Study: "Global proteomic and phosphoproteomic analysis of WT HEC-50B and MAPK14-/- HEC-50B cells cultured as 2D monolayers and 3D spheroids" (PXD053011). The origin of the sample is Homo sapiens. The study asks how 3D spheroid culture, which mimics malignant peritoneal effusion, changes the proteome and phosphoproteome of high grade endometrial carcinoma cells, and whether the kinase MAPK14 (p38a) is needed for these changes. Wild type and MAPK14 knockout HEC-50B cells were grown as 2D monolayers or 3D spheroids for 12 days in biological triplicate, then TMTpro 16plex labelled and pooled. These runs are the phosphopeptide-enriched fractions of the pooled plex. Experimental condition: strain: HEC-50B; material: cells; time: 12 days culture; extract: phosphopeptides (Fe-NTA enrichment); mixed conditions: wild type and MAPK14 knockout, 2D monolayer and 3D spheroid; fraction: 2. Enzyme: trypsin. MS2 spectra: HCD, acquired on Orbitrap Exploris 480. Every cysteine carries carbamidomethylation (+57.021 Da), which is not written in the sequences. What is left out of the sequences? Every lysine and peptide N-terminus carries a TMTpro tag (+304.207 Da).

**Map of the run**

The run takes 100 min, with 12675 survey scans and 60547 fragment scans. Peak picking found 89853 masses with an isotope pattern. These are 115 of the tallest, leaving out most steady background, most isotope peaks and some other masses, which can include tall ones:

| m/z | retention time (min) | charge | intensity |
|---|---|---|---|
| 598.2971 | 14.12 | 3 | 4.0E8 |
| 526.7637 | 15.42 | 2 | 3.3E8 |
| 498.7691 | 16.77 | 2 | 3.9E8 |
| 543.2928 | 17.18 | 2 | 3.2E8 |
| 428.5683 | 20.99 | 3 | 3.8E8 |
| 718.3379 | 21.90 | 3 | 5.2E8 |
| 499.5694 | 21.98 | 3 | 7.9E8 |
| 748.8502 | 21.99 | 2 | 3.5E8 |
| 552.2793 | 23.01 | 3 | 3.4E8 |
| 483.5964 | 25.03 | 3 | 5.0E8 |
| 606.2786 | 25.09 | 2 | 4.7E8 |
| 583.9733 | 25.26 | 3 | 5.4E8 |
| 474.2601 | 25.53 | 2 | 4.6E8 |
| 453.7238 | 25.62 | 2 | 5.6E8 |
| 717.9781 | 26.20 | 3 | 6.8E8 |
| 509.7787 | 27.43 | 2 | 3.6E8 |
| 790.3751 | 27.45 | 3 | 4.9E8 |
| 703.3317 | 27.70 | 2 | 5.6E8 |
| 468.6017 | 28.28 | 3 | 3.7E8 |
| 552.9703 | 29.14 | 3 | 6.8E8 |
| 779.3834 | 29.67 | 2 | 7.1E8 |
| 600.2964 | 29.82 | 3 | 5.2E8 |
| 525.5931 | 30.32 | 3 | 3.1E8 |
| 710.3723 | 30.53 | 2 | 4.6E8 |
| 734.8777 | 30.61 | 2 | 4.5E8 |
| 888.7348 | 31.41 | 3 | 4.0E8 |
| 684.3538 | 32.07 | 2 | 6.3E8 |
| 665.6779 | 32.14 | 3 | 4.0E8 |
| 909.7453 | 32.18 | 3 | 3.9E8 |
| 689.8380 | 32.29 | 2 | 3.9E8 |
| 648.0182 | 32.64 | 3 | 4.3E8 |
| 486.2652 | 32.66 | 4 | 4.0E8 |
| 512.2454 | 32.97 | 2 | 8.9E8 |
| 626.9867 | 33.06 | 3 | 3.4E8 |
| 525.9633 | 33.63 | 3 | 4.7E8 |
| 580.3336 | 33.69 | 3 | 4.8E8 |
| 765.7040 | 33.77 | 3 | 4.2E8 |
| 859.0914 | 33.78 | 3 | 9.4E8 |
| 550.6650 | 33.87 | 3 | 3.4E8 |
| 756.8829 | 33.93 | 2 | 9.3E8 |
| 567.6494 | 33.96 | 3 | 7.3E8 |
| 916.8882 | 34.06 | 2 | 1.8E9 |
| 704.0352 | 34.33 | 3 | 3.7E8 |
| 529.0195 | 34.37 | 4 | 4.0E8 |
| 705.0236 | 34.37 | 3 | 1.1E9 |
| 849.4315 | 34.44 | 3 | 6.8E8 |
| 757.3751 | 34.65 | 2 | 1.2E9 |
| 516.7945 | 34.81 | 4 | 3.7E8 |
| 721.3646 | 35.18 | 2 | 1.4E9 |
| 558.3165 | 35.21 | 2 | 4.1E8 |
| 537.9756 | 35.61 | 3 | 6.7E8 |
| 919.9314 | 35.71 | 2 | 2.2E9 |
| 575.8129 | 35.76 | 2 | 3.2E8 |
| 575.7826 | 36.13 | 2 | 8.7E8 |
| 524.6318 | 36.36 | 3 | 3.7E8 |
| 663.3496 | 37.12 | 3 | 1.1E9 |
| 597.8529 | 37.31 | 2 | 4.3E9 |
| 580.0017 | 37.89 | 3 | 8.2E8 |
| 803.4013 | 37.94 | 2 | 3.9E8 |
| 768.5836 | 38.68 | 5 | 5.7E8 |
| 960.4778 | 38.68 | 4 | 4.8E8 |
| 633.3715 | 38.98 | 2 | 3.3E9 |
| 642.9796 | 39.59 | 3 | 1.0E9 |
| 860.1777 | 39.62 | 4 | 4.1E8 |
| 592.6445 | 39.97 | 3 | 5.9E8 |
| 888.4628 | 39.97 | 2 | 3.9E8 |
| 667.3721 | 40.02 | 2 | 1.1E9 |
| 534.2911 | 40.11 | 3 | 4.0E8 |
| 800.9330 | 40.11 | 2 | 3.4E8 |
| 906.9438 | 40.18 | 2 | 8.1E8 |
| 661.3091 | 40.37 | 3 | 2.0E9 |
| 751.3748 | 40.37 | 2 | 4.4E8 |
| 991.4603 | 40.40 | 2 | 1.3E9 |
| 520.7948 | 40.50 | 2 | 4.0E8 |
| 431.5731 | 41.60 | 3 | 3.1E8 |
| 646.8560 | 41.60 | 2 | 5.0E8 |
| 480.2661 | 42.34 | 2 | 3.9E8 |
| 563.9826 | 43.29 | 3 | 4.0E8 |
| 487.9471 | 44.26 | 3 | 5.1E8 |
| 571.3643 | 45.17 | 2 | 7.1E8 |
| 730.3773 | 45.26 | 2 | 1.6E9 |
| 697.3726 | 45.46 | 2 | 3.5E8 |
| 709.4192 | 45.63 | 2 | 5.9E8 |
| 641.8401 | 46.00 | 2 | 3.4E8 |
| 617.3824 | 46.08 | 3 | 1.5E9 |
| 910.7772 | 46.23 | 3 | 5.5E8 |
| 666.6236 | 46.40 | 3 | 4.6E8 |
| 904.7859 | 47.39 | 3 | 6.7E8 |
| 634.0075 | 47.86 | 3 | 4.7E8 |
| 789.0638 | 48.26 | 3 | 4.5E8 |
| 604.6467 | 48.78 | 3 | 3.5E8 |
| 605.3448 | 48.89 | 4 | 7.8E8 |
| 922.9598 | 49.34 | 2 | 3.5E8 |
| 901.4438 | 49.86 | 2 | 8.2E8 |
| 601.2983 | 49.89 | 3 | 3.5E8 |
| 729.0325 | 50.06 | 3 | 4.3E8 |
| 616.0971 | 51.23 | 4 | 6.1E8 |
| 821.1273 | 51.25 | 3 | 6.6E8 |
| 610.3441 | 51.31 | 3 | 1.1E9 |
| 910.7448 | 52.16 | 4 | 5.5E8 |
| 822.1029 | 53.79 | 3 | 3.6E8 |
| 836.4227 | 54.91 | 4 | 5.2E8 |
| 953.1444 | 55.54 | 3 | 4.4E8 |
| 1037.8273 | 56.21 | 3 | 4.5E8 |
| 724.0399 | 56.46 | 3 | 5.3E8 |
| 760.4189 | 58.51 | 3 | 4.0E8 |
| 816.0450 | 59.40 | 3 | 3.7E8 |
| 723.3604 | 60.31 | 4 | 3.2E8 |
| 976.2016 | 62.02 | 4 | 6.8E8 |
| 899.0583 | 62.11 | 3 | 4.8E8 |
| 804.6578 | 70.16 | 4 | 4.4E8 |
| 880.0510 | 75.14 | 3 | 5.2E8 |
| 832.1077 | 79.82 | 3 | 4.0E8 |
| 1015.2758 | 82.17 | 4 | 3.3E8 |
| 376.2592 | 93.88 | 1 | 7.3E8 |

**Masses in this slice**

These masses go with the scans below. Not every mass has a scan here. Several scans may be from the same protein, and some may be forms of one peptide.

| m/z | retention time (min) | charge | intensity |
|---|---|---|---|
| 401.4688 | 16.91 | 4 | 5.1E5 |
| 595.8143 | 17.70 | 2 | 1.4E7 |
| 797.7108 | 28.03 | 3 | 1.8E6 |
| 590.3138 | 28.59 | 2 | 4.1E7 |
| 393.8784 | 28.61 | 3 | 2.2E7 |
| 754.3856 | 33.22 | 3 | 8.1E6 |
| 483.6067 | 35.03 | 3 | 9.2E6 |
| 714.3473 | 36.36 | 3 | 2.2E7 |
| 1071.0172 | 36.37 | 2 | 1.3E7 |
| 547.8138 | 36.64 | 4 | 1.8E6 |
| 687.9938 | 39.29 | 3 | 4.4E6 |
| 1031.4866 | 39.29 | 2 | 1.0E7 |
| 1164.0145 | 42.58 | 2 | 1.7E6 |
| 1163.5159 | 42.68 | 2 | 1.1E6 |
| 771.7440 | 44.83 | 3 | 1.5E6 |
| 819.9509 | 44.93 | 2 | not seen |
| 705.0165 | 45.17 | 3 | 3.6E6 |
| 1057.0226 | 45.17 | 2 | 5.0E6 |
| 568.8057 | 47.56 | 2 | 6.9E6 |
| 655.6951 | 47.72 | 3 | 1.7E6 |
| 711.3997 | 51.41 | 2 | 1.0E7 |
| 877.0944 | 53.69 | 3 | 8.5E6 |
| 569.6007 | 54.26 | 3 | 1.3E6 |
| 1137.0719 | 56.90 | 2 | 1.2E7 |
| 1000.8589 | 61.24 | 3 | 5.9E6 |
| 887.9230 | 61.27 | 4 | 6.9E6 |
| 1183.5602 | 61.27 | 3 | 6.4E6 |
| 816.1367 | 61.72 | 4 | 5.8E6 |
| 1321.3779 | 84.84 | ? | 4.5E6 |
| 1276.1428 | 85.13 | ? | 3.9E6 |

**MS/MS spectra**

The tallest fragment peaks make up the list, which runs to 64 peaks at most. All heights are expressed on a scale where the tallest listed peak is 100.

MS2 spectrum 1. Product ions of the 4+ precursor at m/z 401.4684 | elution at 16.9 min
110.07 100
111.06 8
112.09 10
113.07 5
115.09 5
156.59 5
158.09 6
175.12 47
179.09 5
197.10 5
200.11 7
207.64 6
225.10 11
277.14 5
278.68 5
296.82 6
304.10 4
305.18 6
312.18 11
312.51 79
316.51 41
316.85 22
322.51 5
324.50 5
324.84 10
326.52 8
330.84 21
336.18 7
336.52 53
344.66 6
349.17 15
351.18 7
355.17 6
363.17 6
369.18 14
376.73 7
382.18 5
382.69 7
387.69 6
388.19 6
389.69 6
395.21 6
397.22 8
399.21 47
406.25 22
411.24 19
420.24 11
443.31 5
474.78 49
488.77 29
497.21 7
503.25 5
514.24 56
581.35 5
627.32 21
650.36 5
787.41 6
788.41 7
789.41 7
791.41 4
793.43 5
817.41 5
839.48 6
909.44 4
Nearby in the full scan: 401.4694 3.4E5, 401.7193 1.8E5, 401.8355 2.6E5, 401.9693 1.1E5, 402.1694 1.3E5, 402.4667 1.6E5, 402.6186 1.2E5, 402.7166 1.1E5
Call: HRPGSHLDSHR
Probability correct: 99%
Protein: Drebrin (DBN1, Q16643)
Ion assignments: {"y1": 175.12, "y2": 312.18, "y2++": 156.59, "y3": 399.21, "y3++": 200.11, "y4": 514.24, "y5": 627.32, "y6++": 382.69, "y9++": 503.25, "b4++": 376.73, "b5": 839.48, "b5++": 420.24, "b6++": 488.77, "y1-NH3": 158.09, "y3-NH3": 382.18, "y4-NH3": 497.21, "b2-NH3": 581.35, "b5-H2O++": 411.24, "internal-SH-CO": 197.10, "internal-SH": 225.10, "Imm-H": 110.07, "Imm-R-NH3": 112.09}

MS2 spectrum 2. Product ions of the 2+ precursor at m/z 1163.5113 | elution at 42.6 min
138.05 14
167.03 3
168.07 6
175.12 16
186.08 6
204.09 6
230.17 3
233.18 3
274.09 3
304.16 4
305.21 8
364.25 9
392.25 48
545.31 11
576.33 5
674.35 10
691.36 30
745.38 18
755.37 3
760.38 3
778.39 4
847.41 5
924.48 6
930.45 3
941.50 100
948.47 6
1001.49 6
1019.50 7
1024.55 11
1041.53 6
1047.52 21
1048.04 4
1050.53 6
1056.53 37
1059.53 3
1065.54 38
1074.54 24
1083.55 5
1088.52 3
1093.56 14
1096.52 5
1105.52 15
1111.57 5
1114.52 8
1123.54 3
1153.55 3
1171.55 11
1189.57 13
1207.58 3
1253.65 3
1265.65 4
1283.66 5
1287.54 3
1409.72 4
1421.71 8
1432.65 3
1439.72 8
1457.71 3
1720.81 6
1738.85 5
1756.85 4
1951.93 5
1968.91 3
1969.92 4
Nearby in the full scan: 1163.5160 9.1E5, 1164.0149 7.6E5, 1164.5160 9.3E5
Call: SPSDSS[+79.9663]TAST[+79.9663]PVAEQIER
Probability correct: 90%
Protein: Drebrin (DBN1, Q16643)
Ion assignments: {"y1": 175.12, "y2": 304.16, "y4": 545.31, "y5": 674.35, "y6": 745.38, "y8": 941.50, "b1": 392.25, "b3": 576.33, "b4": 691.36, "b5": 778.39, "y8-NH3": 924.48, "y9-H3PO4": 1024.55, "y10-H3PO4": 1111.57, "y12-H3PO4": 1283.66, "b5-H2O": 760.38, "b6-H3PO4": 847.41, "b7-H3PO4": 948.47, "b8-H3PO4": 1019.50, "b10-H3PO4": 1287.54, "a1": 364.25, "p-H3PO4++": 1114.52, "intact tag": 305.21}

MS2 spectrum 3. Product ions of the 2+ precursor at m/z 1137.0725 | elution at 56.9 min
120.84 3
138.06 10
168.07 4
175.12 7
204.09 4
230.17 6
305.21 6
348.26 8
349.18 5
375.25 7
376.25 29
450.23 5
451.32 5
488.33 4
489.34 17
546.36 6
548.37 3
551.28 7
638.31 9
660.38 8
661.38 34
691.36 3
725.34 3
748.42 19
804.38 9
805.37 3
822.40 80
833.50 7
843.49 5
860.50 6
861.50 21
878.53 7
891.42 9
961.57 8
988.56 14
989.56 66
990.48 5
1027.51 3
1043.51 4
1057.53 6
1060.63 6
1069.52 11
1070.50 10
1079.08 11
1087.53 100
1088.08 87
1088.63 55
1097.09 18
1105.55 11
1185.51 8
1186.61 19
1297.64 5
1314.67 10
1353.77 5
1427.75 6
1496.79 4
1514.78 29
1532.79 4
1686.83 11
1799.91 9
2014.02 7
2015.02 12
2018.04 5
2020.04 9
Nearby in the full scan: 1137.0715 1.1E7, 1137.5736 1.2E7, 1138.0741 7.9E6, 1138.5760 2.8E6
Call: not identified

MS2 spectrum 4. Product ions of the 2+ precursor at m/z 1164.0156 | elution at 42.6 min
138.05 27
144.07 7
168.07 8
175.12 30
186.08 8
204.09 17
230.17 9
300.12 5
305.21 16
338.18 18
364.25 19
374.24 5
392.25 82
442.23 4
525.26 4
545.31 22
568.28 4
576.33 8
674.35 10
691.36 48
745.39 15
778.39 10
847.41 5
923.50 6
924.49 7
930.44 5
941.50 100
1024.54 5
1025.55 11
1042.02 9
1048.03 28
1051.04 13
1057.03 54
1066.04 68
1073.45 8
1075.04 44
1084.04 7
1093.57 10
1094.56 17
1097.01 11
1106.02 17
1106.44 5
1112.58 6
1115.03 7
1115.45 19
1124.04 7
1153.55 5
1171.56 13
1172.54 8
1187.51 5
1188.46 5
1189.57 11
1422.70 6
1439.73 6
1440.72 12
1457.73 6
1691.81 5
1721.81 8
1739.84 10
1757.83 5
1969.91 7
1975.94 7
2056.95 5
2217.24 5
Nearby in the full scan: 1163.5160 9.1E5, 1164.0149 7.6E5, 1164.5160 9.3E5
Call: SPSDSS[+79.9663]TAST[+79.9663]PVAEQIER picked at isotope +1
Probability correct: 50%
Alternative assignments: SPSDSSTAS[+79.9663]T[+79.9663]PVAEQIER picked at isotope +1 25%; SPSDSST[+79.9663]AST[+79.9663]PVAEQIER picked at isotope +1 15%
Protein: Drebrin (DBN1, Q16643)
Ion assignments for the leading candidate: {"y1": 175.12, "y4": 545.31, "y5": 674.35, "y6": 745.39, "y8": 941.50, "b1": 392.25, "b3": 576.33, "b4": 691.36, "b5": 778.39, "y8-H2O": 923.50, "y9-H3PO4": 1024.54, "b6-H3PO4": 847.41, "a1": 364.25, "internal-PSD": 300.12, "internal-AEQI": 442.23, "internal-PVAEQ": 525.26, "intact tag": 305.21, "y8-H2O iso1": 924.49, "y9-H3PO4 iso1": 1025.55}

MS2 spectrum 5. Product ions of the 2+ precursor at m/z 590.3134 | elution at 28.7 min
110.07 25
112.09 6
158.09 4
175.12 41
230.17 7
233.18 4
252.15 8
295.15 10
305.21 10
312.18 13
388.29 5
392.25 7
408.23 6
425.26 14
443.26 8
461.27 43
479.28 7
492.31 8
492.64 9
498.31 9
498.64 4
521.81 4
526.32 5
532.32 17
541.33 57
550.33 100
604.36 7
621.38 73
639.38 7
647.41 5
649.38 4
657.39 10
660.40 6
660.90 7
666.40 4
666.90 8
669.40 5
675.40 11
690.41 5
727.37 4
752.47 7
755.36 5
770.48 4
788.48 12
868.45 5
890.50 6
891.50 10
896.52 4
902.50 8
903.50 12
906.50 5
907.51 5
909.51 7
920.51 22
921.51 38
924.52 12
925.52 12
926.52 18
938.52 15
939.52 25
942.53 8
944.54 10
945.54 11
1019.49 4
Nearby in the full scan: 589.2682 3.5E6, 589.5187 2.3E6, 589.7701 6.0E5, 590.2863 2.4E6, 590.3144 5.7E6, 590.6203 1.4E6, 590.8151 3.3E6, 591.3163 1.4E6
Call: SS[+79.9663]PVLHR
Probability correct: 99%
Protein: Drebrin (DBN1, Q16643)
Ion assignments: {"y1": 175.12, "y2": 312.18, "y3": 425.26, "y5": 621.38, "b1": 392.25, "b4": 755.36, "b5": 868.45, "y1-NH3": 158.09, "y2-NH3": 295.15, "y3-NH3": 408.23, "y5-NH3": 604.36, "y6-H3PO4": 690.41, "b2-H3PO4": 461.27, "b4-H3PO4": 657.39, "b5-H3PO4": 770.48, "a4": 727.37, "p-H3PO4++": 541.33, "Imm-H": 110.07, "Imm-R-NH3": 112.09, "intact tag": 305.21}

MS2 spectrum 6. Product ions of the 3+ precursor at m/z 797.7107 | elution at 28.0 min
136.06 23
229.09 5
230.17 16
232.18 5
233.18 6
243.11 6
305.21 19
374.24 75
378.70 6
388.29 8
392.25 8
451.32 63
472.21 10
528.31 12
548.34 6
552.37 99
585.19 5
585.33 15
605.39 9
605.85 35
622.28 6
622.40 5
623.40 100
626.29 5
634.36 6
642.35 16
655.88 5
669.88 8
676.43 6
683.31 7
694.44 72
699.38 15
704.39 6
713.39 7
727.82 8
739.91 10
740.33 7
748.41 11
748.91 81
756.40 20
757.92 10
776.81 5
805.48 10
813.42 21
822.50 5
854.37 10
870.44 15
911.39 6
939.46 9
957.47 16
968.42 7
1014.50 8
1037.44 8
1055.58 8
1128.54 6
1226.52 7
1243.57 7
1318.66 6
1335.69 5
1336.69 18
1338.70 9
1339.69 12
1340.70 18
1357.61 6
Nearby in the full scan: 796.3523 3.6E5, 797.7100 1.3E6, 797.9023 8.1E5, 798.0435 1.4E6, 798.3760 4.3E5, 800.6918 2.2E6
Call: S[+79.9663]PGGGGGGGSGNDNNQAATK
Probability correct: 99%
Protein: CREB/ATF bZIP transcription factor (CREBZF, Q9NS37)
Ion assignments: {"y1": 451.32, "y2": 552.37, "y3": 623.40, "y4": 694.44, "y5": 822.50, "y10": 1336.69, "b1": 472.21, "b3": 626.29, "b4": 683.31, "b5": 740.33, "b7": 854.37, "b8": 911.39, "b9": 968.42, "b12": 1226.52, "y3-H2O": 605.39, "y4-H2O": 676.43, "y5-NH3": 805.48, "y10-H2O": 1318.66, "b3-H3PO4": 528.31, "b4-H3PO4": 585.33, "b5-H3PO4": 642.35, "b6-H3PO4": 699.38, "b7-H3PO4": 756.40, "b8-H3PO4": 813.42, "b9-H3PO4": 870.44, "b10-H3PO4": 957.47, "b10-H2O": 1037.44, "b11-H3PO4": 1014.50, "b12-H3PO4": 1128.54, "b13-H3PO4": 1243.57, "b14-H3PO4": 1357.61, "internal-NN": 229.09, "internal-NQ": 243.11, "intact tag": 305.21}

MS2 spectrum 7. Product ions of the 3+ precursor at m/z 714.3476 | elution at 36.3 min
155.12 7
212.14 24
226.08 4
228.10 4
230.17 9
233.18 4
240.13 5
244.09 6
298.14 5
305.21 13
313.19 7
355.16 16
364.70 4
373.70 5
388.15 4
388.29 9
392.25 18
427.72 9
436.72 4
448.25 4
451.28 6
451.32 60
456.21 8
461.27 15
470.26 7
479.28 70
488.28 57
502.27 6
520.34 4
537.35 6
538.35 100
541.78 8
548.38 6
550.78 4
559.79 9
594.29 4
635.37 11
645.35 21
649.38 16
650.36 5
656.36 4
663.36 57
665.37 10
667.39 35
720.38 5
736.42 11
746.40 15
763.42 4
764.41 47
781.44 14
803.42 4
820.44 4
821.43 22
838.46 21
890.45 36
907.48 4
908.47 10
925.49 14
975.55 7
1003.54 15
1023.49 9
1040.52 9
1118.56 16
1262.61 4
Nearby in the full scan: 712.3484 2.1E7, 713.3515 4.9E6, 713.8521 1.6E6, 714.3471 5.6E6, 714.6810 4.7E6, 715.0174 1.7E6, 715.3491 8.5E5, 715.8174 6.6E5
Call: SSPSTGS[+79.9663]LDSGNESK
Probability correct: 98%
Protein: Arf-GAP with coiled-coil, ANK repeat and PH domain-containing protein 2 (ACAP2, Q15057)
Ion assignments: {"y1": 451.32, "y2": 538.35, "y3": 667.39, "y4": 781.44, "y5": 838.46, "y6": 925.49, "y7": 1040.52, "b1": 392.25, "b2": 479.28, "b4": 663.36, "b5": 764.41, "b6": 821.43, "y2-H2O": 520.34, "y3-H2O": 649.38, "y6-H2O": 907.48, "y6-NH3": 908.47, "y7-NH3": 1023.49, "b2-H2O": 461.27, "b4-H2O": 645.35, "b5-H2O": 746.40, "b6-H2O": 803.42, "b7-H3PO4": 890.45, "b8-H3PO4": 1003.54, "b9-H3PO4": 1118.56, "b11-H3PO4": 1262.61, "a2": 451.28, "a4": 635.37, "a5": 736.42, "internal-NE-H2O": 226.08, "internal-NE": 244.09, "internal-SGNE": 388.15, "intact tag": 305.21}

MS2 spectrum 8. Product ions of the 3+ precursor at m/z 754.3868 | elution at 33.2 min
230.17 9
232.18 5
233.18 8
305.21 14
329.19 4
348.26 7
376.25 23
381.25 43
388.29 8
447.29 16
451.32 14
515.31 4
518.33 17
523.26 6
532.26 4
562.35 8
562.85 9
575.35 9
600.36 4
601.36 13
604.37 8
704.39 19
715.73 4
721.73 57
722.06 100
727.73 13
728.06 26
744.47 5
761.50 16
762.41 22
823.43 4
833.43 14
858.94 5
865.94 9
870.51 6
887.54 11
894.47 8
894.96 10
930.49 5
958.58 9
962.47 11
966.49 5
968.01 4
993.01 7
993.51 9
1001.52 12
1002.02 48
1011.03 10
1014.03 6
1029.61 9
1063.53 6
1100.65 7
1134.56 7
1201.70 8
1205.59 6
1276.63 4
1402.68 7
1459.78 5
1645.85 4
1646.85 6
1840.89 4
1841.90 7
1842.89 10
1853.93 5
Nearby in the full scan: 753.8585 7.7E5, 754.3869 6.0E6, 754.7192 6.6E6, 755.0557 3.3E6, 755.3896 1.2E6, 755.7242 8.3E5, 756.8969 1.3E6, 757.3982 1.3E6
Call: AAAGEEETAAAGS[+79.9663]PGRK
Probability correct: 99%
Protein: CREB/ATF bZIP transcription factor (CREBZF, Q9NS37)
Ion assignments: {"y1": 451.32, "y4": 761.50, "y4++": 381.25, "b1": 376.25, "b2": 447.29, "b3": 518.33, "b4": 575.35, "b5": 704.39, "b6": 833.43, "b7": 962.47, "b8": 1063.53, "b9": 1134.56, "b10": 1205.59, "b11": 1276.63, "y4-NH3": 744.47, "y6-H3PO4": 887.54, "y7-H3PO4": 958.58, "y8-H3PO4": 1029.61, "y8-H3PO4++": 515.31, "y9-H3PO4": 1100.65, "y10-H3PO4": 1201.70, "y10-H3PO4++": 601.36, "y12-H3PO4": 1459.78, "y14-H3PO4": 1645.85, "y14-H3PO4++": 823.43, "y15-H3PO4++": 858.94, "y16-H3PO4++": 894.47, "b13-H3PO4": 1402.68, "a1": 348.26, "p-H3PO4+++": 721.73, "intact tag": 305.21, "p-H3PO4+++ iso1": 722.06, "y16-H3PO4++ iso1": 894.96, "y14-H3PO4 iso1": 1646.85}

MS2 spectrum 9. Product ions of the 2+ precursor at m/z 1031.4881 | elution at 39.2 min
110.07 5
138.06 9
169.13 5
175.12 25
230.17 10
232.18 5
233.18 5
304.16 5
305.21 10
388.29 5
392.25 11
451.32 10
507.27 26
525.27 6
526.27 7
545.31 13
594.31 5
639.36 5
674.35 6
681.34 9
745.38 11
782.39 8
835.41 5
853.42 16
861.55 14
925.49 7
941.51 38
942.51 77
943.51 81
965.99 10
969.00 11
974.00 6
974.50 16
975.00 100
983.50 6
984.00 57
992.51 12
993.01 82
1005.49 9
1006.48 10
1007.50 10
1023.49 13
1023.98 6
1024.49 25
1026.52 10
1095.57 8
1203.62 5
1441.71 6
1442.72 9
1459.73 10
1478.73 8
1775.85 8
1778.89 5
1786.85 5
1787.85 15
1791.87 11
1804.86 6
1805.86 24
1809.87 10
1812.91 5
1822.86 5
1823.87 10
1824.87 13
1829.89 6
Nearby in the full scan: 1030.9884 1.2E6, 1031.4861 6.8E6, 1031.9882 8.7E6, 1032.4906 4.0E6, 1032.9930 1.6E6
Relative to scan 2, the neutral mass is about 264.05 Da lighter. Recurring here: that scan's b1, y1, y2, y4, y5, y6 and y8.
Call: SDSSTAST[+79.9663]PVAEQIER
Probability correct: 75%
Alternative assignments: SDSSTAS[+79.9663]TPVAEQIER 25%
Protein: Drebrin (DBN1, Q16643)
Ion assignments for the leading candidate: {"y1": 175.12, "y2": 304.16, "y4": 545.31, "y5": 674.35, "y6": 745.38, "y8": 941.51, "b1": 392.25, "b2": 507.27, "b3": 594.31, "b4": 681.34, "b5": 782.39, "b6": 853.42, "b6-H2O": 835.41, "b8-H3PO4": 1023.49, "intact tag": 305.21}

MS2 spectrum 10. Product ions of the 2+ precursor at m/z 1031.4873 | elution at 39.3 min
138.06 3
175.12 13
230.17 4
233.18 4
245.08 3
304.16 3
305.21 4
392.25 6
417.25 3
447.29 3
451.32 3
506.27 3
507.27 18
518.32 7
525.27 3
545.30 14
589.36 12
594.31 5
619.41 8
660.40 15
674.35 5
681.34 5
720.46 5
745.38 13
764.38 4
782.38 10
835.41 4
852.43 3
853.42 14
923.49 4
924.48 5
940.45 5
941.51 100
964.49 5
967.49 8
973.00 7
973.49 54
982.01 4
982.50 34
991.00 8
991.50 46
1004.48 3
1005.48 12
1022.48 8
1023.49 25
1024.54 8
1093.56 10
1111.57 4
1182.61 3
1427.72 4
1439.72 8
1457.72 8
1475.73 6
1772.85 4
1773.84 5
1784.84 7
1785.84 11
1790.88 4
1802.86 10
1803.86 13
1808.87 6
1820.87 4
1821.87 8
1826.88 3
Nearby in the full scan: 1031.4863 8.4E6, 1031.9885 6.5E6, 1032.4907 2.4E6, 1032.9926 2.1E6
Against scan 2, this peptide measures about 264.05 Da lighter. The peaks in common include scan 2's b1, y1, y2, y4, y5, y6 and y8.
Call: SDSSTAST[+79.9663]PVAEQIER
Probability correct: 99%
Protein: Drebrin (DBN1, Q16643)
Ion assignments: {"y1": 175.12, "y2": 304.16, "y3": 417.25, "y4": 545.30, "y5": 674.35, "y6": 745.38, "y8": 941.51, "b1": 392.25, "b2": 507.27, "b3": 594.31, "b4": 681.34, "b5": 782.38, "b6": 853.42, "b7": 940.45, "y8-H2O": 923.49, "y8-NH3": 924.48, "y9-H3PO4": 1024.54, "y10-H3PO4": 1111.57, "y11-H3PO4": 1182.61, "y14-H3PO4": 1457.72, "b5-H2O": 764.38, "b6-H2O": 835.41, "b8-H3PO4": 1023.49, "p-H3PO4++": 982.50, "p-H2O++": 1022.48, "internal-PVAEQ": 525.27, "intact tag": 305.21}

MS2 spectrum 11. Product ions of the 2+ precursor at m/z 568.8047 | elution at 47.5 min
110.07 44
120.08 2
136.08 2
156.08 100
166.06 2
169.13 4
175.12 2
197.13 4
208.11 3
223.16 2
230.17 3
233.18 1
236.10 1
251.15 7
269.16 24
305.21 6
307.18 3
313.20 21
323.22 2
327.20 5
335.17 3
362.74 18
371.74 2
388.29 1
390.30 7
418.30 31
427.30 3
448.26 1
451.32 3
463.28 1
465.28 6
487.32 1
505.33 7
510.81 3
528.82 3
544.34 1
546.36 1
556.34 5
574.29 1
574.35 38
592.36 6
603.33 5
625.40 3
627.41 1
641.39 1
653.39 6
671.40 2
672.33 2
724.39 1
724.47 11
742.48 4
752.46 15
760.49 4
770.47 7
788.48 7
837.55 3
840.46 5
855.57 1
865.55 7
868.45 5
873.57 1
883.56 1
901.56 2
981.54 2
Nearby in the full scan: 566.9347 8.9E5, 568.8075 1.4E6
Call: LSS[+79.9663]PVLH
Probability correct: 99%
Protein: Drebrin (DBN1, Q16643)
Ion assignments: {"y1": 156.08, "y2": 269.16, "y4": 465.28, "b1": 418.30, "b2": 505.33, "b3": 672.33, "b5": 868.45, "b6": 981.54, "y2-H2O": 251.15, "b2-H2O": 487.32, "b3-H3PO4": 574.35, "b4-H3PO4": 671.40, "b5-H3PO4": 770.47, "b6-H3PO4": 883.56, "a1": 390.30, "a5": 840.46, "internal-PV-CO": 169.13, "internal-PV": 197.13, "Imm-H": 110.07, "intact tag": 305.21}

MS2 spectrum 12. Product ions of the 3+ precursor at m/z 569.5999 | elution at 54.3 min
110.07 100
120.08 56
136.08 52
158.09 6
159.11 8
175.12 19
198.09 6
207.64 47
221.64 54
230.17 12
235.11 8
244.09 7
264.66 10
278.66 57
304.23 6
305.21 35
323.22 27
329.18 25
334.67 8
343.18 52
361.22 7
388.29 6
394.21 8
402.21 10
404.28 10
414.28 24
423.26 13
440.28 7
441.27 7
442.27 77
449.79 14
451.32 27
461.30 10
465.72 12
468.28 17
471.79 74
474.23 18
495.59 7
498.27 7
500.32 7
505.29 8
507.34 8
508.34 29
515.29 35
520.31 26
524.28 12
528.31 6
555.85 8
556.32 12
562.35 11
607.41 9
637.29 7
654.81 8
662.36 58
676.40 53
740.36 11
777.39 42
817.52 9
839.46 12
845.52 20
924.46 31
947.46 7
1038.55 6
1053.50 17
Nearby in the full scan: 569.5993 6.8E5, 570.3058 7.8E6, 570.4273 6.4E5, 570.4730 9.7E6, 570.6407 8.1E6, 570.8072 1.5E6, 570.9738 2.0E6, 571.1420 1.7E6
Call: HNEFDFIS[+79.9663]GTR
Probability correct: 95%
Protein: Bifunctional 3'-phosphoadenosine 5'-phosphosulfate synthase 2 (PAPSS2, O95340)
Ion assignments: {"y1": 175.12, "b1": 442.27, "b1++": 221.64, "b2": 556.32, "b2++": 278.66, "b3++": 343.18, "b5": 947.46, "b5++": 474.23, "y1-NH3": 158.09, "y4-H3PO4": 402.21, "y5-H3PO4": 515.29, "y6-H3PO4": 662.36, "y7-H3PO4": 777.39, "y8-H3PO4": 924.46, "y9-H3PO4": 1053.50, "b3-NH3++": 334.67, "b5-NH3++": 465.72, "a1": 414.28, "internal-NE": 244.09, "Imm-H": 110.07, "Imm-F": 120.08, "intact tag": 305.21}

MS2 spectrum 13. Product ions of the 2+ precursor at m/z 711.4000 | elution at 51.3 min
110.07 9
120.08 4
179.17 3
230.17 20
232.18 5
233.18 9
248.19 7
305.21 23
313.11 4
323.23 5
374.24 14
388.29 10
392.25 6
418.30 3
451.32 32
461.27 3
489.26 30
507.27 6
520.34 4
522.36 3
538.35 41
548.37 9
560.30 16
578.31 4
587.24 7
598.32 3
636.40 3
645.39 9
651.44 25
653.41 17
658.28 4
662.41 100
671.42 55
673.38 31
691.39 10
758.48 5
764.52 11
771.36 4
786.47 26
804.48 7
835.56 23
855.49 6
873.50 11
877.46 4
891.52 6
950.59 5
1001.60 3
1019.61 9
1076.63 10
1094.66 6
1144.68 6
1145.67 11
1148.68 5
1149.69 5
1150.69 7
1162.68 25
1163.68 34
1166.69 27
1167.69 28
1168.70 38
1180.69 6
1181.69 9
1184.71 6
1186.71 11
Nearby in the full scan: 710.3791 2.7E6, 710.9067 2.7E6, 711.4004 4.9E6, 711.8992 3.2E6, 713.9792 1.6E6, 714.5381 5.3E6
Call: S[+79.9663]DALLSK
Probability correct: 98%
Protein: DmX-like protein 2 (DMXL2, Q8TDJ6)
Ion assignments: {"y1": 451.32, "y2": 538.35, "y3": 651.44, "y4": 764.52, "y5": 835.56, "y6": 950.59, "b2": 587.24, "b3": 658.28, "b4": 771.36, "y2-H2O": 520.34, "b2-H3PO4": 489.26, "b3-H3PO4": 560.30, "b4-H3PO4": 673.38, "b5-H3PO4": 786.47, "b6-H3PO4": 873.50, "p-H3PO4++": 662.41, "intact tag": 305.21}

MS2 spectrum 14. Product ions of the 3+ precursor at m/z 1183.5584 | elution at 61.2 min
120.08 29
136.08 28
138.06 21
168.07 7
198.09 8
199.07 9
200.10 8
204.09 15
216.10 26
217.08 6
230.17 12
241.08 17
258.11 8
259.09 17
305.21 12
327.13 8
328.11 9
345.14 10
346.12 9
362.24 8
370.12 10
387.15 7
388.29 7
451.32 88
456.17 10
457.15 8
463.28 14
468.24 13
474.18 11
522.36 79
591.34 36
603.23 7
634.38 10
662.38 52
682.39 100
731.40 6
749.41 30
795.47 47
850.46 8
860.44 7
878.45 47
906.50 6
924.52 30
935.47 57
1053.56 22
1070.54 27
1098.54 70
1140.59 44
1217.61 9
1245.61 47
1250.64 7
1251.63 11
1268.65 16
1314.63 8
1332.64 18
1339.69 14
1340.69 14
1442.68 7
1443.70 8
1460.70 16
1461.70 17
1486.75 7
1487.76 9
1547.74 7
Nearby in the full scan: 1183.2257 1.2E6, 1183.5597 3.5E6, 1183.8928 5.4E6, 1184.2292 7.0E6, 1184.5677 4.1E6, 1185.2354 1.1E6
Call: GTQASEGYFSQSQEEEFAQSEELCAK
Probability correct: 99%
Protein: Drebrin (DBN1, Q16643)
Ion assignments: {"y1": 451.32, "y2": 522.36, "y3": 682.39, "y4": 795.47, "y5": 924.52, "y6": 1053.56, "y7": 1140.59, "y8": 1268.65, "y9": 1339.69, "y10": 1486.75, "b1": 362.24, "b2": 463.28, "b3": 591.34, "b4": 662.38, "b5": 749.41, "b6": 878.45, "b7": 935.47, "b8": 1098.54, "b9": 1245.61, "b10": 1332.64, "b11": 1460.70, "b12": 1547.74, "y5-H2O": 906.50, "y8-H2O": 1250.64, "y8-NH3": 1251.63, "b5-H2O": 731.40, "b6-H2O": 860.44, "b10-H2O": 1314.63, "b11-H2O": 1442.68, "a4": 634.38, "a6": 850.46, "a8": 1070.54, "a9": 1217.61, "internal-SQ-H2O": 198.09, "internal-SE-H2O": 199.07, "internal-QA": 200.10, "internal-SQ": 216.10, "internal-SE": 217.08, "internal-EE-H2O": 241.08, "internal-QE": 258.11, "internal-EE": 259.09, "internal-SQE-H2O": 327.13, "internal-SEE-H2O": 328.11, "internal-SQE": 345.14, "internal-SEE": 346.12, "internal-QEE": 387.15, "internal-SQEE": 474.18, "Imm-F": 120.08, "Imm-Y": 136.08, "intact tag": 305.21, "y9 iso1": 1340.69, "b11-H2O iso1": 1443.70, "b11 iso1": 1461.70, "y10 iso1": 1487.76}

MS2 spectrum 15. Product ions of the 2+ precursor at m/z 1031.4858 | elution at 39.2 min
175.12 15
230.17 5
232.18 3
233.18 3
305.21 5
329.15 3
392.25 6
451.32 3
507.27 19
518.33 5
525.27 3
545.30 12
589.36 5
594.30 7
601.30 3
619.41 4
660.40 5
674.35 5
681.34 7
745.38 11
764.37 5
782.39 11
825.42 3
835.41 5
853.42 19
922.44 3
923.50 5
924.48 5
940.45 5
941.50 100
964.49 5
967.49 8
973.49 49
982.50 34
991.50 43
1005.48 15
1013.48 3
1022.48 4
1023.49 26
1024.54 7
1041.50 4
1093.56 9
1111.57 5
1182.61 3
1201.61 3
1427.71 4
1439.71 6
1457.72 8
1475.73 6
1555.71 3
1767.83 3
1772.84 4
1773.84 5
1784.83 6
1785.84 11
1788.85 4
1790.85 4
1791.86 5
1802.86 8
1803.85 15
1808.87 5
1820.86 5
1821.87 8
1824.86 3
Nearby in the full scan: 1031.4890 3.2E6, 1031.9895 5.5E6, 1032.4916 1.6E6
The same precursor as scan 10 and at about the same time. The peaks in common include scan 10's b5, b6, b7, y1, y4, y5, y6 and y8.
Call: SDSSTAST[+79.9663]PVAEQIER
Probability correct: 99%
Protein: Drebrin (DBN1, Q16643)
Ion assignments: {"y1": 175.12, "y4": 545.30, "y5": 674.35, "y6": 745.38, "y8": 941.50, "y14": 1555.71, "b1": 392.25, "b2": 507.27, "b3": 594.30, "b4": 681.34, "b5": 782.39, "b6": 853.42, "b7": 940.45, "y8-H2O": 923.50, "y8-NH3": 924.48, "y9-H3PO4": 1024.54, "y10-H3PO4": 1111.57, "y11-H3PO4": 1182.61, "y14-H3PO4": 1457.72, "b5-H2O": 764.37, "b6-H2O": 835.41, "b7-H2O": 922.44, "b8-H3PO4": 1023.49, "a6": 825.42, "p-H3PO4++": 982.50, "p-H2O++": 1022.48, "internal-AEQ": 329.15, "internal-PVAEQ": 525.27, "intact tag": 305.21}

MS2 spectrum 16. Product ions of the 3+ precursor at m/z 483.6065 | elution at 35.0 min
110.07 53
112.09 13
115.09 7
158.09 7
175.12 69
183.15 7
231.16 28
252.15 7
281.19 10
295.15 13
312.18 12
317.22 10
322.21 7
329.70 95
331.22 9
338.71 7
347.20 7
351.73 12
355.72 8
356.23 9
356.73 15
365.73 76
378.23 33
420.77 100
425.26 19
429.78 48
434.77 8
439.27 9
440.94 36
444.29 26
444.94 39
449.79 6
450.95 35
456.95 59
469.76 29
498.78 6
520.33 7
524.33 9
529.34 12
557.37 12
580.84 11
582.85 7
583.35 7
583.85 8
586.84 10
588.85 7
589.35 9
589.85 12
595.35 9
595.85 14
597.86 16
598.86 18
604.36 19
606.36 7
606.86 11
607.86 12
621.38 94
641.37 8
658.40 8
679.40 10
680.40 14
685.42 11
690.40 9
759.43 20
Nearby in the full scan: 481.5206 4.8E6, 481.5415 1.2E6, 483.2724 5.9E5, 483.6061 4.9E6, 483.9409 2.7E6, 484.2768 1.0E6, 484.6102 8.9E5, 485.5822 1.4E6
Relative to scan 5, the neutral mass is about 269.19 Da heavier. Shared peaks include that scan's y1, y2, y3 and y5.
Call: RLSS[+79.9663]PVLHR
Probability correct: 95%
Protein: Drebrin (DBN1, Q16643)
Ion assignments: {"y1": 175.12, "y2": 312.18, "y3": 425.26, "y4": 524.33, "y5": 621.38, "b1++": 231.16, "b3++": 331.22, "y1-NH3": 158.09, "y2-NH3": 295.15, "y5-NH3": 604.36, "y6-H3PO4": 690.40, "b2-NH3": 557.37, "b3-H2O++": 322.21, "b4-H3PO4++": 365.73, "b7-H3PO4++": 520.33, "p-H3PO4+++": 450.95, "Imm-H": 110.07, "Imm-R-NH3": 112.09}

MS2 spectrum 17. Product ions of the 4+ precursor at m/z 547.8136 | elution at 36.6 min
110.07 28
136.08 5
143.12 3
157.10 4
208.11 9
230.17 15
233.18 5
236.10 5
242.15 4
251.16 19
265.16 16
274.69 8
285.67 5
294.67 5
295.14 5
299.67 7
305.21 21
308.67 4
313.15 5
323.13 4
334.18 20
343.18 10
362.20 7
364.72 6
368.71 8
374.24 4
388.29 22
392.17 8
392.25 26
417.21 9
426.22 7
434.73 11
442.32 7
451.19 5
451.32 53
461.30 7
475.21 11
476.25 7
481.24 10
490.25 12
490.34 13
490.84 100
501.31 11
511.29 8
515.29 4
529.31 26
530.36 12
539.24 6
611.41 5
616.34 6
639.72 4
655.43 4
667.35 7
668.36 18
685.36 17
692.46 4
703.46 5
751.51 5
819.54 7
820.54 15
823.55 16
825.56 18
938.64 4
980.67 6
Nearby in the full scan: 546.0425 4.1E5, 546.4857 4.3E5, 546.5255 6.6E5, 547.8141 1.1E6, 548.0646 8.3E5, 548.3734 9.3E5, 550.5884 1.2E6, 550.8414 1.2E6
Call: SHSS[+79.9663]PSQIPKK
Probability correct: 98%
Protein: Inactive tyrosine-protein kinase PEAK1 (PEAK1, Q9H792)
Ion assignments: {"y1": 451.32, "y2++": 442.32, "y3": 980.67, "y3++": 490.84, "y5++": 611.41, "y7++": 703.46, "b1": 392.25, "b2": 529.31, "b2++": 265.16, "b3": 616.34, "b3++": 308.67, "b4++": 392.17, "b2-H2O": 511.29, "b3-H2O++": 299.67, "b4-H3PO4": 685.36, "b4-H3PO4++": 343.18, "b6-H2O++": 475.21, "b7-H2O++": 539.24, "a2": 501.31, "internal-PSQ-H2O": 295.14, "internal-PSQ": 313.15, "internal-PK": 530.36, "Imm-H": 110.07, "intact tag": 305.21}

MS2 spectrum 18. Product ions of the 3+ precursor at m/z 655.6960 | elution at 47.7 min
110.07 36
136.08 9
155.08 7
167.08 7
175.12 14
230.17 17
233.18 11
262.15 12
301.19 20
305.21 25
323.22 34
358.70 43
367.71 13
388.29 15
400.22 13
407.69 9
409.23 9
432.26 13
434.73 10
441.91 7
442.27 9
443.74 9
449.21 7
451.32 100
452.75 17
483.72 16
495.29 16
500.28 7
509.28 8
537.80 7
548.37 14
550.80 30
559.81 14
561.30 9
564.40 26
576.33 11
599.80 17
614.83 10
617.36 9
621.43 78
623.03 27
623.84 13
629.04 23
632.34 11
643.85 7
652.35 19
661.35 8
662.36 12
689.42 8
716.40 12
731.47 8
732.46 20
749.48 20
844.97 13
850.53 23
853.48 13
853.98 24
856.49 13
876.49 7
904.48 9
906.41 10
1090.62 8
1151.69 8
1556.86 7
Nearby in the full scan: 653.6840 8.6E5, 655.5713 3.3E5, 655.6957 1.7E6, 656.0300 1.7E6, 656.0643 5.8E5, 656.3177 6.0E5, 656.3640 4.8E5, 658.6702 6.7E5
Call: RAS[+79.9663]DTSLTQGLK
Probability correct: 99%
Protein: Serine/threonine-protein kinase SIK1 (SIK1, P57059)
Ion assignments: {"y1": 451.32, "y2": 564.40, "y3": 621.43, "y4": 749.48, "y5": 850.53, "y8": 1151.69, "b4++": 407.69, "y4-H2O": 731.47, "y4-NH3": 732.46, "b3-H3PO4++": 301.19, "b4-H3PO4": 716.40, "b4-H3PO4++": 358.70, "b5-H3PO4++": 409.23, "b5-H2O++": 449.21, "b6-H3PO4": 904.48, "b6-H3PO4++": 452.75, "b7-H3PO4++": 509.28, "b8-H3PO4++": 559.81, "b8-H2O++": 599.80, "b9-H3PO4++": 623.84, "b10-H3PO4++": 652.35, "p-H3PO4+++": 623.03, "intact tag": 305.21}

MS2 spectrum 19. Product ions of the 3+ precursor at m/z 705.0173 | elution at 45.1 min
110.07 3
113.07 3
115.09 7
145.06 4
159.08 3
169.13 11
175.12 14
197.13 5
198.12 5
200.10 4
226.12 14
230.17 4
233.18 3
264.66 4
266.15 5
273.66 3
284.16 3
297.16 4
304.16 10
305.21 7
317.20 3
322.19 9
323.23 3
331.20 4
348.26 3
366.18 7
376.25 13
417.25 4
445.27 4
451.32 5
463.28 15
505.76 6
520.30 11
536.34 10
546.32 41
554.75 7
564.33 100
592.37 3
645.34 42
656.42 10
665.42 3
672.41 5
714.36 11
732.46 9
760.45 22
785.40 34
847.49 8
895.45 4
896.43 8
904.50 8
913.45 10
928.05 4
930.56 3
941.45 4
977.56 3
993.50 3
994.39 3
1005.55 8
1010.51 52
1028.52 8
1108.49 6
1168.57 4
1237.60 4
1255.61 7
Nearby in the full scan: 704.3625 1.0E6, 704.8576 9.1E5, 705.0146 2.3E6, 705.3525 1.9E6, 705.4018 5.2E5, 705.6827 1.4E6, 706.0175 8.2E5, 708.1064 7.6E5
Call: ASTPVSGTPQAS[+79.9663]PMIER
Probability correct: 99%
Protein: BAR/IMD domain-containing adapter protein 2-like 1 (BAIAP2L1, Q9UHR4)
Ion assignments: {"y1": 175.12, "y2": 304.16, "y3": 417.25, "y5": 645.34, "y9": 1108.49, "y9++": 554.75, "b1": 376.25, "b2": 463.28, "b3": 564.33, "b5": 760.45, "b6": 847.49, "b7": 904.50, "b8": 1005.55, "y6-H3PO4": 714.36, "y7-H3PO4": 785.40, "y8-H3PO4": 913.45, "y9-H3PO4": 1010.51, "y9-H3PO4++": 505.76, "y11-H3PO4": 1168.57, "y12-H3PO4": 1255.61, "b2-H2O": 445.27, "b3-H2O": 546.32, "a1": 348.26, "a3": 536.34, "a5": 732.46, "a8": 977.56, "internal-SG": 145.06, "internal-GT": 159.08, "internal-PV-CO": 169.13, "internal-PV": 197.13, "internal-PQ-CO": 198.12, "internal-QA": 200.10, "internal-PQ": 226.12, "internal-PVS-H2O": 266.15, "internal-PVS": 284.16, "internal-PQA": 297.16, "intact tag": 305.21}

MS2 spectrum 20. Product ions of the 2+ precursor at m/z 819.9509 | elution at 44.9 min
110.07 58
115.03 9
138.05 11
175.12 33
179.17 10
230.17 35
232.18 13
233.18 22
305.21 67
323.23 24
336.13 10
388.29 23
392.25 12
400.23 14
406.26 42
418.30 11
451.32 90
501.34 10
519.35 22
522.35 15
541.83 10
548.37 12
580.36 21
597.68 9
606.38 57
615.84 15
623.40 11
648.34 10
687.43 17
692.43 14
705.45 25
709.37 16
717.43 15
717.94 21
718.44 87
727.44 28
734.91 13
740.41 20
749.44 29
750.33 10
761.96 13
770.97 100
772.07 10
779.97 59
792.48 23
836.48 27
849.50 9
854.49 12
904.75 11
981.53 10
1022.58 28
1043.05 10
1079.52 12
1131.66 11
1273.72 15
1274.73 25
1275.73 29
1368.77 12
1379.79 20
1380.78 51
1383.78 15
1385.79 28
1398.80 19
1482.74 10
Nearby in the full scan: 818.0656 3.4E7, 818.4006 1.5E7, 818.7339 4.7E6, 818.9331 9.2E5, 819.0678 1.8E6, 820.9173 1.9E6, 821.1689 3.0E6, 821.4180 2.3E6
Call: TISVSGS[+79.9663]TAK
Probability correct: 95%
Protein: DmX-like protein 2 (DMXL2, Q8TDJ6)
Ion assignments: {"y1": 451.32, "y2": 522.35, "y3": 623.40, "b1": 406.26, "b2": 519.35, "b3": 606.38, "b4": 705.45, "b5": 792.48, "b6": 849.50, "y4-H3PO4": 692.43, "y5-H3PO4": 749.44, "y6-H3PO4": 836.48, "y8-H3PO4": 1022.58, "b2-H2O": 501.34, "b4-H2O": 687.43, "p-H3PO4++": 770.97, "intact tag": 305.21}

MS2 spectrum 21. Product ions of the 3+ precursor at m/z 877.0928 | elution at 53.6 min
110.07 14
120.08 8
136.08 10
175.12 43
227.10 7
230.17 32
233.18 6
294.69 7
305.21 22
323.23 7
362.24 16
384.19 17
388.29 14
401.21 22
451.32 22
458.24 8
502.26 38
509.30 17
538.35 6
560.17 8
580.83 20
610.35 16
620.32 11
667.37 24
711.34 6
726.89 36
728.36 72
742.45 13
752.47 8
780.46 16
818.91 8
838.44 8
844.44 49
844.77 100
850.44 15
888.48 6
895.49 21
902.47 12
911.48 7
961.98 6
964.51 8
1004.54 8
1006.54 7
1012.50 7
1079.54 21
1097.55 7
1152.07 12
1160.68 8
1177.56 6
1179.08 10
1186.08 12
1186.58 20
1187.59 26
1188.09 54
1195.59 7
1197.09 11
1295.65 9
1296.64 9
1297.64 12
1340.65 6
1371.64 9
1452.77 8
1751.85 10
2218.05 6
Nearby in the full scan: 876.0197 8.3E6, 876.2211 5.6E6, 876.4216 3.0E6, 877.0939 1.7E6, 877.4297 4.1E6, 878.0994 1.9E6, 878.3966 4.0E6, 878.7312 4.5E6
Call: GFTGIDS[+79.9663]DYEKPETPER
Probability correct: 99%
Protein: Bifunctional 3'-phosphoadenosine 5'-phosphosulfate synthase 2 (PAPSS2, O95340)
Ion assignments: {"y1": 175.12, "y3": 401.21, "y4": 502.26, "y6": 728.36, "y7++": 580.83, "y9": 1452.77, "y9++": 726.89, "b1": 362.24, "b2": 509.30, "b3": 610.35, "b4": 667.37, "b5": 780.46, "b6": 895.49, "y3-NH3": 384.19, "y6-NH3": 711.34, "y11-H3PO4++": 818.91, "y12-H3PO4": 1751.85, "b7-H3PO4": 964.51, "b8-H3PO4": 1079.54, "b10-H3PO4": 1371.64, "b11-H3PO4++": 902.47, "a5": 752.47, "p-H3PO4+++": 844.44, "internal-PE": 227.10, "Imm-F": 120.08, "Imm-Y": 136.08, "intact tag": 305.21, "p-H3PO4+++ iso1": 844.77}

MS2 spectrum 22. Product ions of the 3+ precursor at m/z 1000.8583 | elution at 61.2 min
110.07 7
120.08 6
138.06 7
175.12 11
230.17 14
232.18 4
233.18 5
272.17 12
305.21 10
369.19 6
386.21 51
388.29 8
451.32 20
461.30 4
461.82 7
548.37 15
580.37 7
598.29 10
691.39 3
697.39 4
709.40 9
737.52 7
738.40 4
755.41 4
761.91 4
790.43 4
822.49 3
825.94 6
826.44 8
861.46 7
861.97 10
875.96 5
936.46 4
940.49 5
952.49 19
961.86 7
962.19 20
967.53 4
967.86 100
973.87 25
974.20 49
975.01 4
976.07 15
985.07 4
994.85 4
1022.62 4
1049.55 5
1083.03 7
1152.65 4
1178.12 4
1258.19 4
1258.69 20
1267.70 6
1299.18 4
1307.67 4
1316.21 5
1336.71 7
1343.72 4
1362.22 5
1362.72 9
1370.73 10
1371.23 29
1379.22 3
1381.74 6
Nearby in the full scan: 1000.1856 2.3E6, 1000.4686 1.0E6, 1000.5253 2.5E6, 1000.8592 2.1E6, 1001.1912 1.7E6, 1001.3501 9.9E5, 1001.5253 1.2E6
Call: KS[+79.9663]ESEVEEAAAIIAQRPDNPR picked at isotope +2
Probability correct: 45%
Alternative assignments: KSES[+79.9663]EVEEAAAIIAQRPDNPR picked at isotope +2 40%
Protein: Drebrin (DBN1, Q16643)
Ion assignments for the leading candidate: {"y1": 175.12, "y2": 272.17, "y3": 386.21, "y5": 598.29, "b1": 737.52, "y3-NH3": 369.19, "y8-NH3": 936.46, "y9-NH3": 1049.55, "b4-H3PO4": 1022.62, "b9-H3PO4++": 790.43, "b11-H3PO4++": 861.46, "b18-H3PO4++": 1258.19, "p-H3PO4+++": 967.53, "intact tag": 305.21, "b11-H3PO4++ iso1": 861.97, "p-H3PO4+++ iso1": 967.86, "b18-H3PO4++ iso1": 1258.69}

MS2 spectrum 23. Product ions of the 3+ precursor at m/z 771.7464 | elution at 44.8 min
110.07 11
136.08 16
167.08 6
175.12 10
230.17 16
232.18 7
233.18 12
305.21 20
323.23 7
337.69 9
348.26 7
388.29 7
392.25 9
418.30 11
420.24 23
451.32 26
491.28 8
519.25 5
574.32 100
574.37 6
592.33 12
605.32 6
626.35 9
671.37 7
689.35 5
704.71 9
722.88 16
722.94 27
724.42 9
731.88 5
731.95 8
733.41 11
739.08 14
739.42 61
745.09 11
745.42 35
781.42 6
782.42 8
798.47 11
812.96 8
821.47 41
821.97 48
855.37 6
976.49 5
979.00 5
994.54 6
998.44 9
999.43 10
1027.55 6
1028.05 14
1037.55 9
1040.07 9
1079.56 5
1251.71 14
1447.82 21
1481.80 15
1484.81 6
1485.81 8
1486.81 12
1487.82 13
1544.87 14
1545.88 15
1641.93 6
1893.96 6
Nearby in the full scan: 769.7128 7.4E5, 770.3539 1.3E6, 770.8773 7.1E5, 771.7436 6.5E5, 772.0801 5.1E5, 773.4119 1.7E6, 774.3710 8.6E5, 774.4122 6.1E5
Call: DAT[+79.9663]PPPVPAERPSYK
Probability correct: 99%
Protein: DmX-like protein 2 (DMXL2, Q8TDJ6)
Ion assignments: {"y1": 451.32, "y4": 798.47, "y8": 1251.71, "y8++": 626.35, "y10": 1447.82, "y10++": 724.42, "y11": 1544.87, "y12": 1641.93, "y12++": 821.47, "y14": 1893.96, "b1": 420.24, "b2": 491.28, "b3-H3PO4": 574.32, "b4-H3PO4": 671.37, "a1": 392.25, "p-H3PO4+++": 739.08, "Imm-Y": 136.08, "intact tag": 305.21, "y12++ iso1": 821.97, "y11 iso1": 1545.88}

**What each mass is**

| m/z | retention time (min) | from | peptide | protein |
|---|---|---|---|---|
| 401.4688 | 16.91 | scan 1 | HRPGSHLDSHR | DBN1 |
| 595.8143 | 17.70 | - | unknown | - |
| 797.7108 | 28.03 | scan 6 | S[+79.9663]PGGGGGGGSGNDNNQAATK | CREBZF |
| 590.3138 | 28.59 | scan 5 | SS[+79.9663]PVLHR | DBN1 |
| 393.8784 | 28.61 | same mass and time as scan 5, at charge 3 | SS[+79.9663]PVLHR | DBN1 |
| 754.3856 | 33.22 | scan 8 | AAAGEEETAAAGS[+79.9663]PGRK | CREBZF |
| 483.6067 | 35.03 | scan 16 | RLSS[+79.9663]PVLHR | DBN1 |
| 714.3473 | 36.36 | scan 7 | SSPSTGS[+79.9663]LDSGNESK | ACAP2 |
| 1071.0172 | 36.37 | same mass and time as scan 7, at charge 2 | SSPSTGS[+79.9663]LDSGNESK | ACAP2 |
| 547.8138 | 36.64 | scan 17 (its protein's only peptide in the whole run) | SHSS[+79.9663]PSQIPKK | PEAK1 (rests on one peptide) |
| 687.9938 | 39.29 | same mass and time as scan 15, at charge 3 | SDSSTAST[+79.9663]PVAEQIER | DBN1 |
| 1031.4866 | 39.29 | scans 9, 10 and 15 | SDSSTAST[+79.9663]PVAEQIER | DBN1 |
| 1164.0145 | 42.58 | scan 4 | SPSDSS[+79.9663]TAST[+79.9663]PVAEQIER picked at isotope +1 (site uncertain) | DBN1 |
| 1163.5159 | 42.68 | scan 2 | SPSDSS[+79.9663]TAST[+79.9663]PVAEQIER | DBN1 |
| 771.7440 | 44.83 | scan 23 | DAT[+79.9663]PPPVPAERPSYK | DMXL2 |
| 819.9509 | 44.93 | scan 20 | TISVSGS[+79.9663]TAK | DMXL2 |
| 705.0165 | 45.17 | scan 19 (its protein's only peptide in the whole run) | ASTPVSGTPQAS[+79.9663]PMIER | BAIAP2L1 (rests on one peptide) |
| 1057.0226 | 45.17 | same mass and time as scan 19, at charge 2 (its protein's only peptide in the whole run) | ASTPVSGTPQAS[+79.9663]PMIER | BAIAP2L1 (rests on one peptide) |
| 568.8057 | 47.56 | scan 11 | LSS[+79.9663]PVLH | DBN1 |
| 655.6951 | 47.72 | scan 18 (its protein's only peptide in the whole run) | RAS[+79.9663]DTSLTQGLK | SIK1 (rests on one peptide) |
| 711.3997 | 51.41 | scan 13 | S[+79.9663]DALLSK | DMXL2 |
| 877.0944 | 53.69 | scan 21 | GFTGIDS[+79.9663]DYEKPETPER | PAPSS2 |
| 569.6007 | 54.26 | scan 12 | HNEFDFIS[+79.9663]GTR | PAPSS2 |
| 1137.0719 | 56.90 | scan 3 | unknown | - |
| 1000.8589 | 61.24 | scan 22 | KS[+79.9663]ESEVEEAAAIIAQRPDNPR picked at isotope +2 (site uncertain) | DBN1 |
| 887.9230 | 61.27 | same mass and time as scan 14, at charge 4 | GTQASEGYFSQSQEEEFAQSEELCAK | DBN1 |
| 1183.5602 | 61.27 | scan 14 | GTQASEGYFSQSQEEEFAQSEELCAK | DBN1 |
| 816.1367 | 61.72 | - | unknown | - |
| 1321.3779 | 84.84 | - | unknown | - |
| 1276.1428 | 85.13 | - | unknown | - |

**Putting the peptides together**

- Scans 1, 2, 4, 5, 9, 10, 11, 14, 15, 16 and 22: 8 peptides of Drebrin (DBN1, Q16643). These scans cover residues 139-147, 271-291, 316-326, 337-354 and 590-615 of its 649 residues.
- Scans 6 and 8: 2 peptides of CREB/ATF bZIP transcription factor (CREBZF, Q9NS37). These scans cover residues 38-54 and 189-208 of its 354 residues.
- Scans 12 and 21: 2 peptides of Bifunctional 3'-phosphoadenosine 5'-phosphosulfate synthase 2 (PAPSS2, O95340). These scans cover residues 174-190 and 570-580 of its 614 residues.
- Scans 13, 20 and 23: 3 peptides of DmX-like protein 2 (DMXL2, Q8TDJ6). These scans cover residues 1151-1157, 1398-1407 and 2432-2446 of its 3036 residues.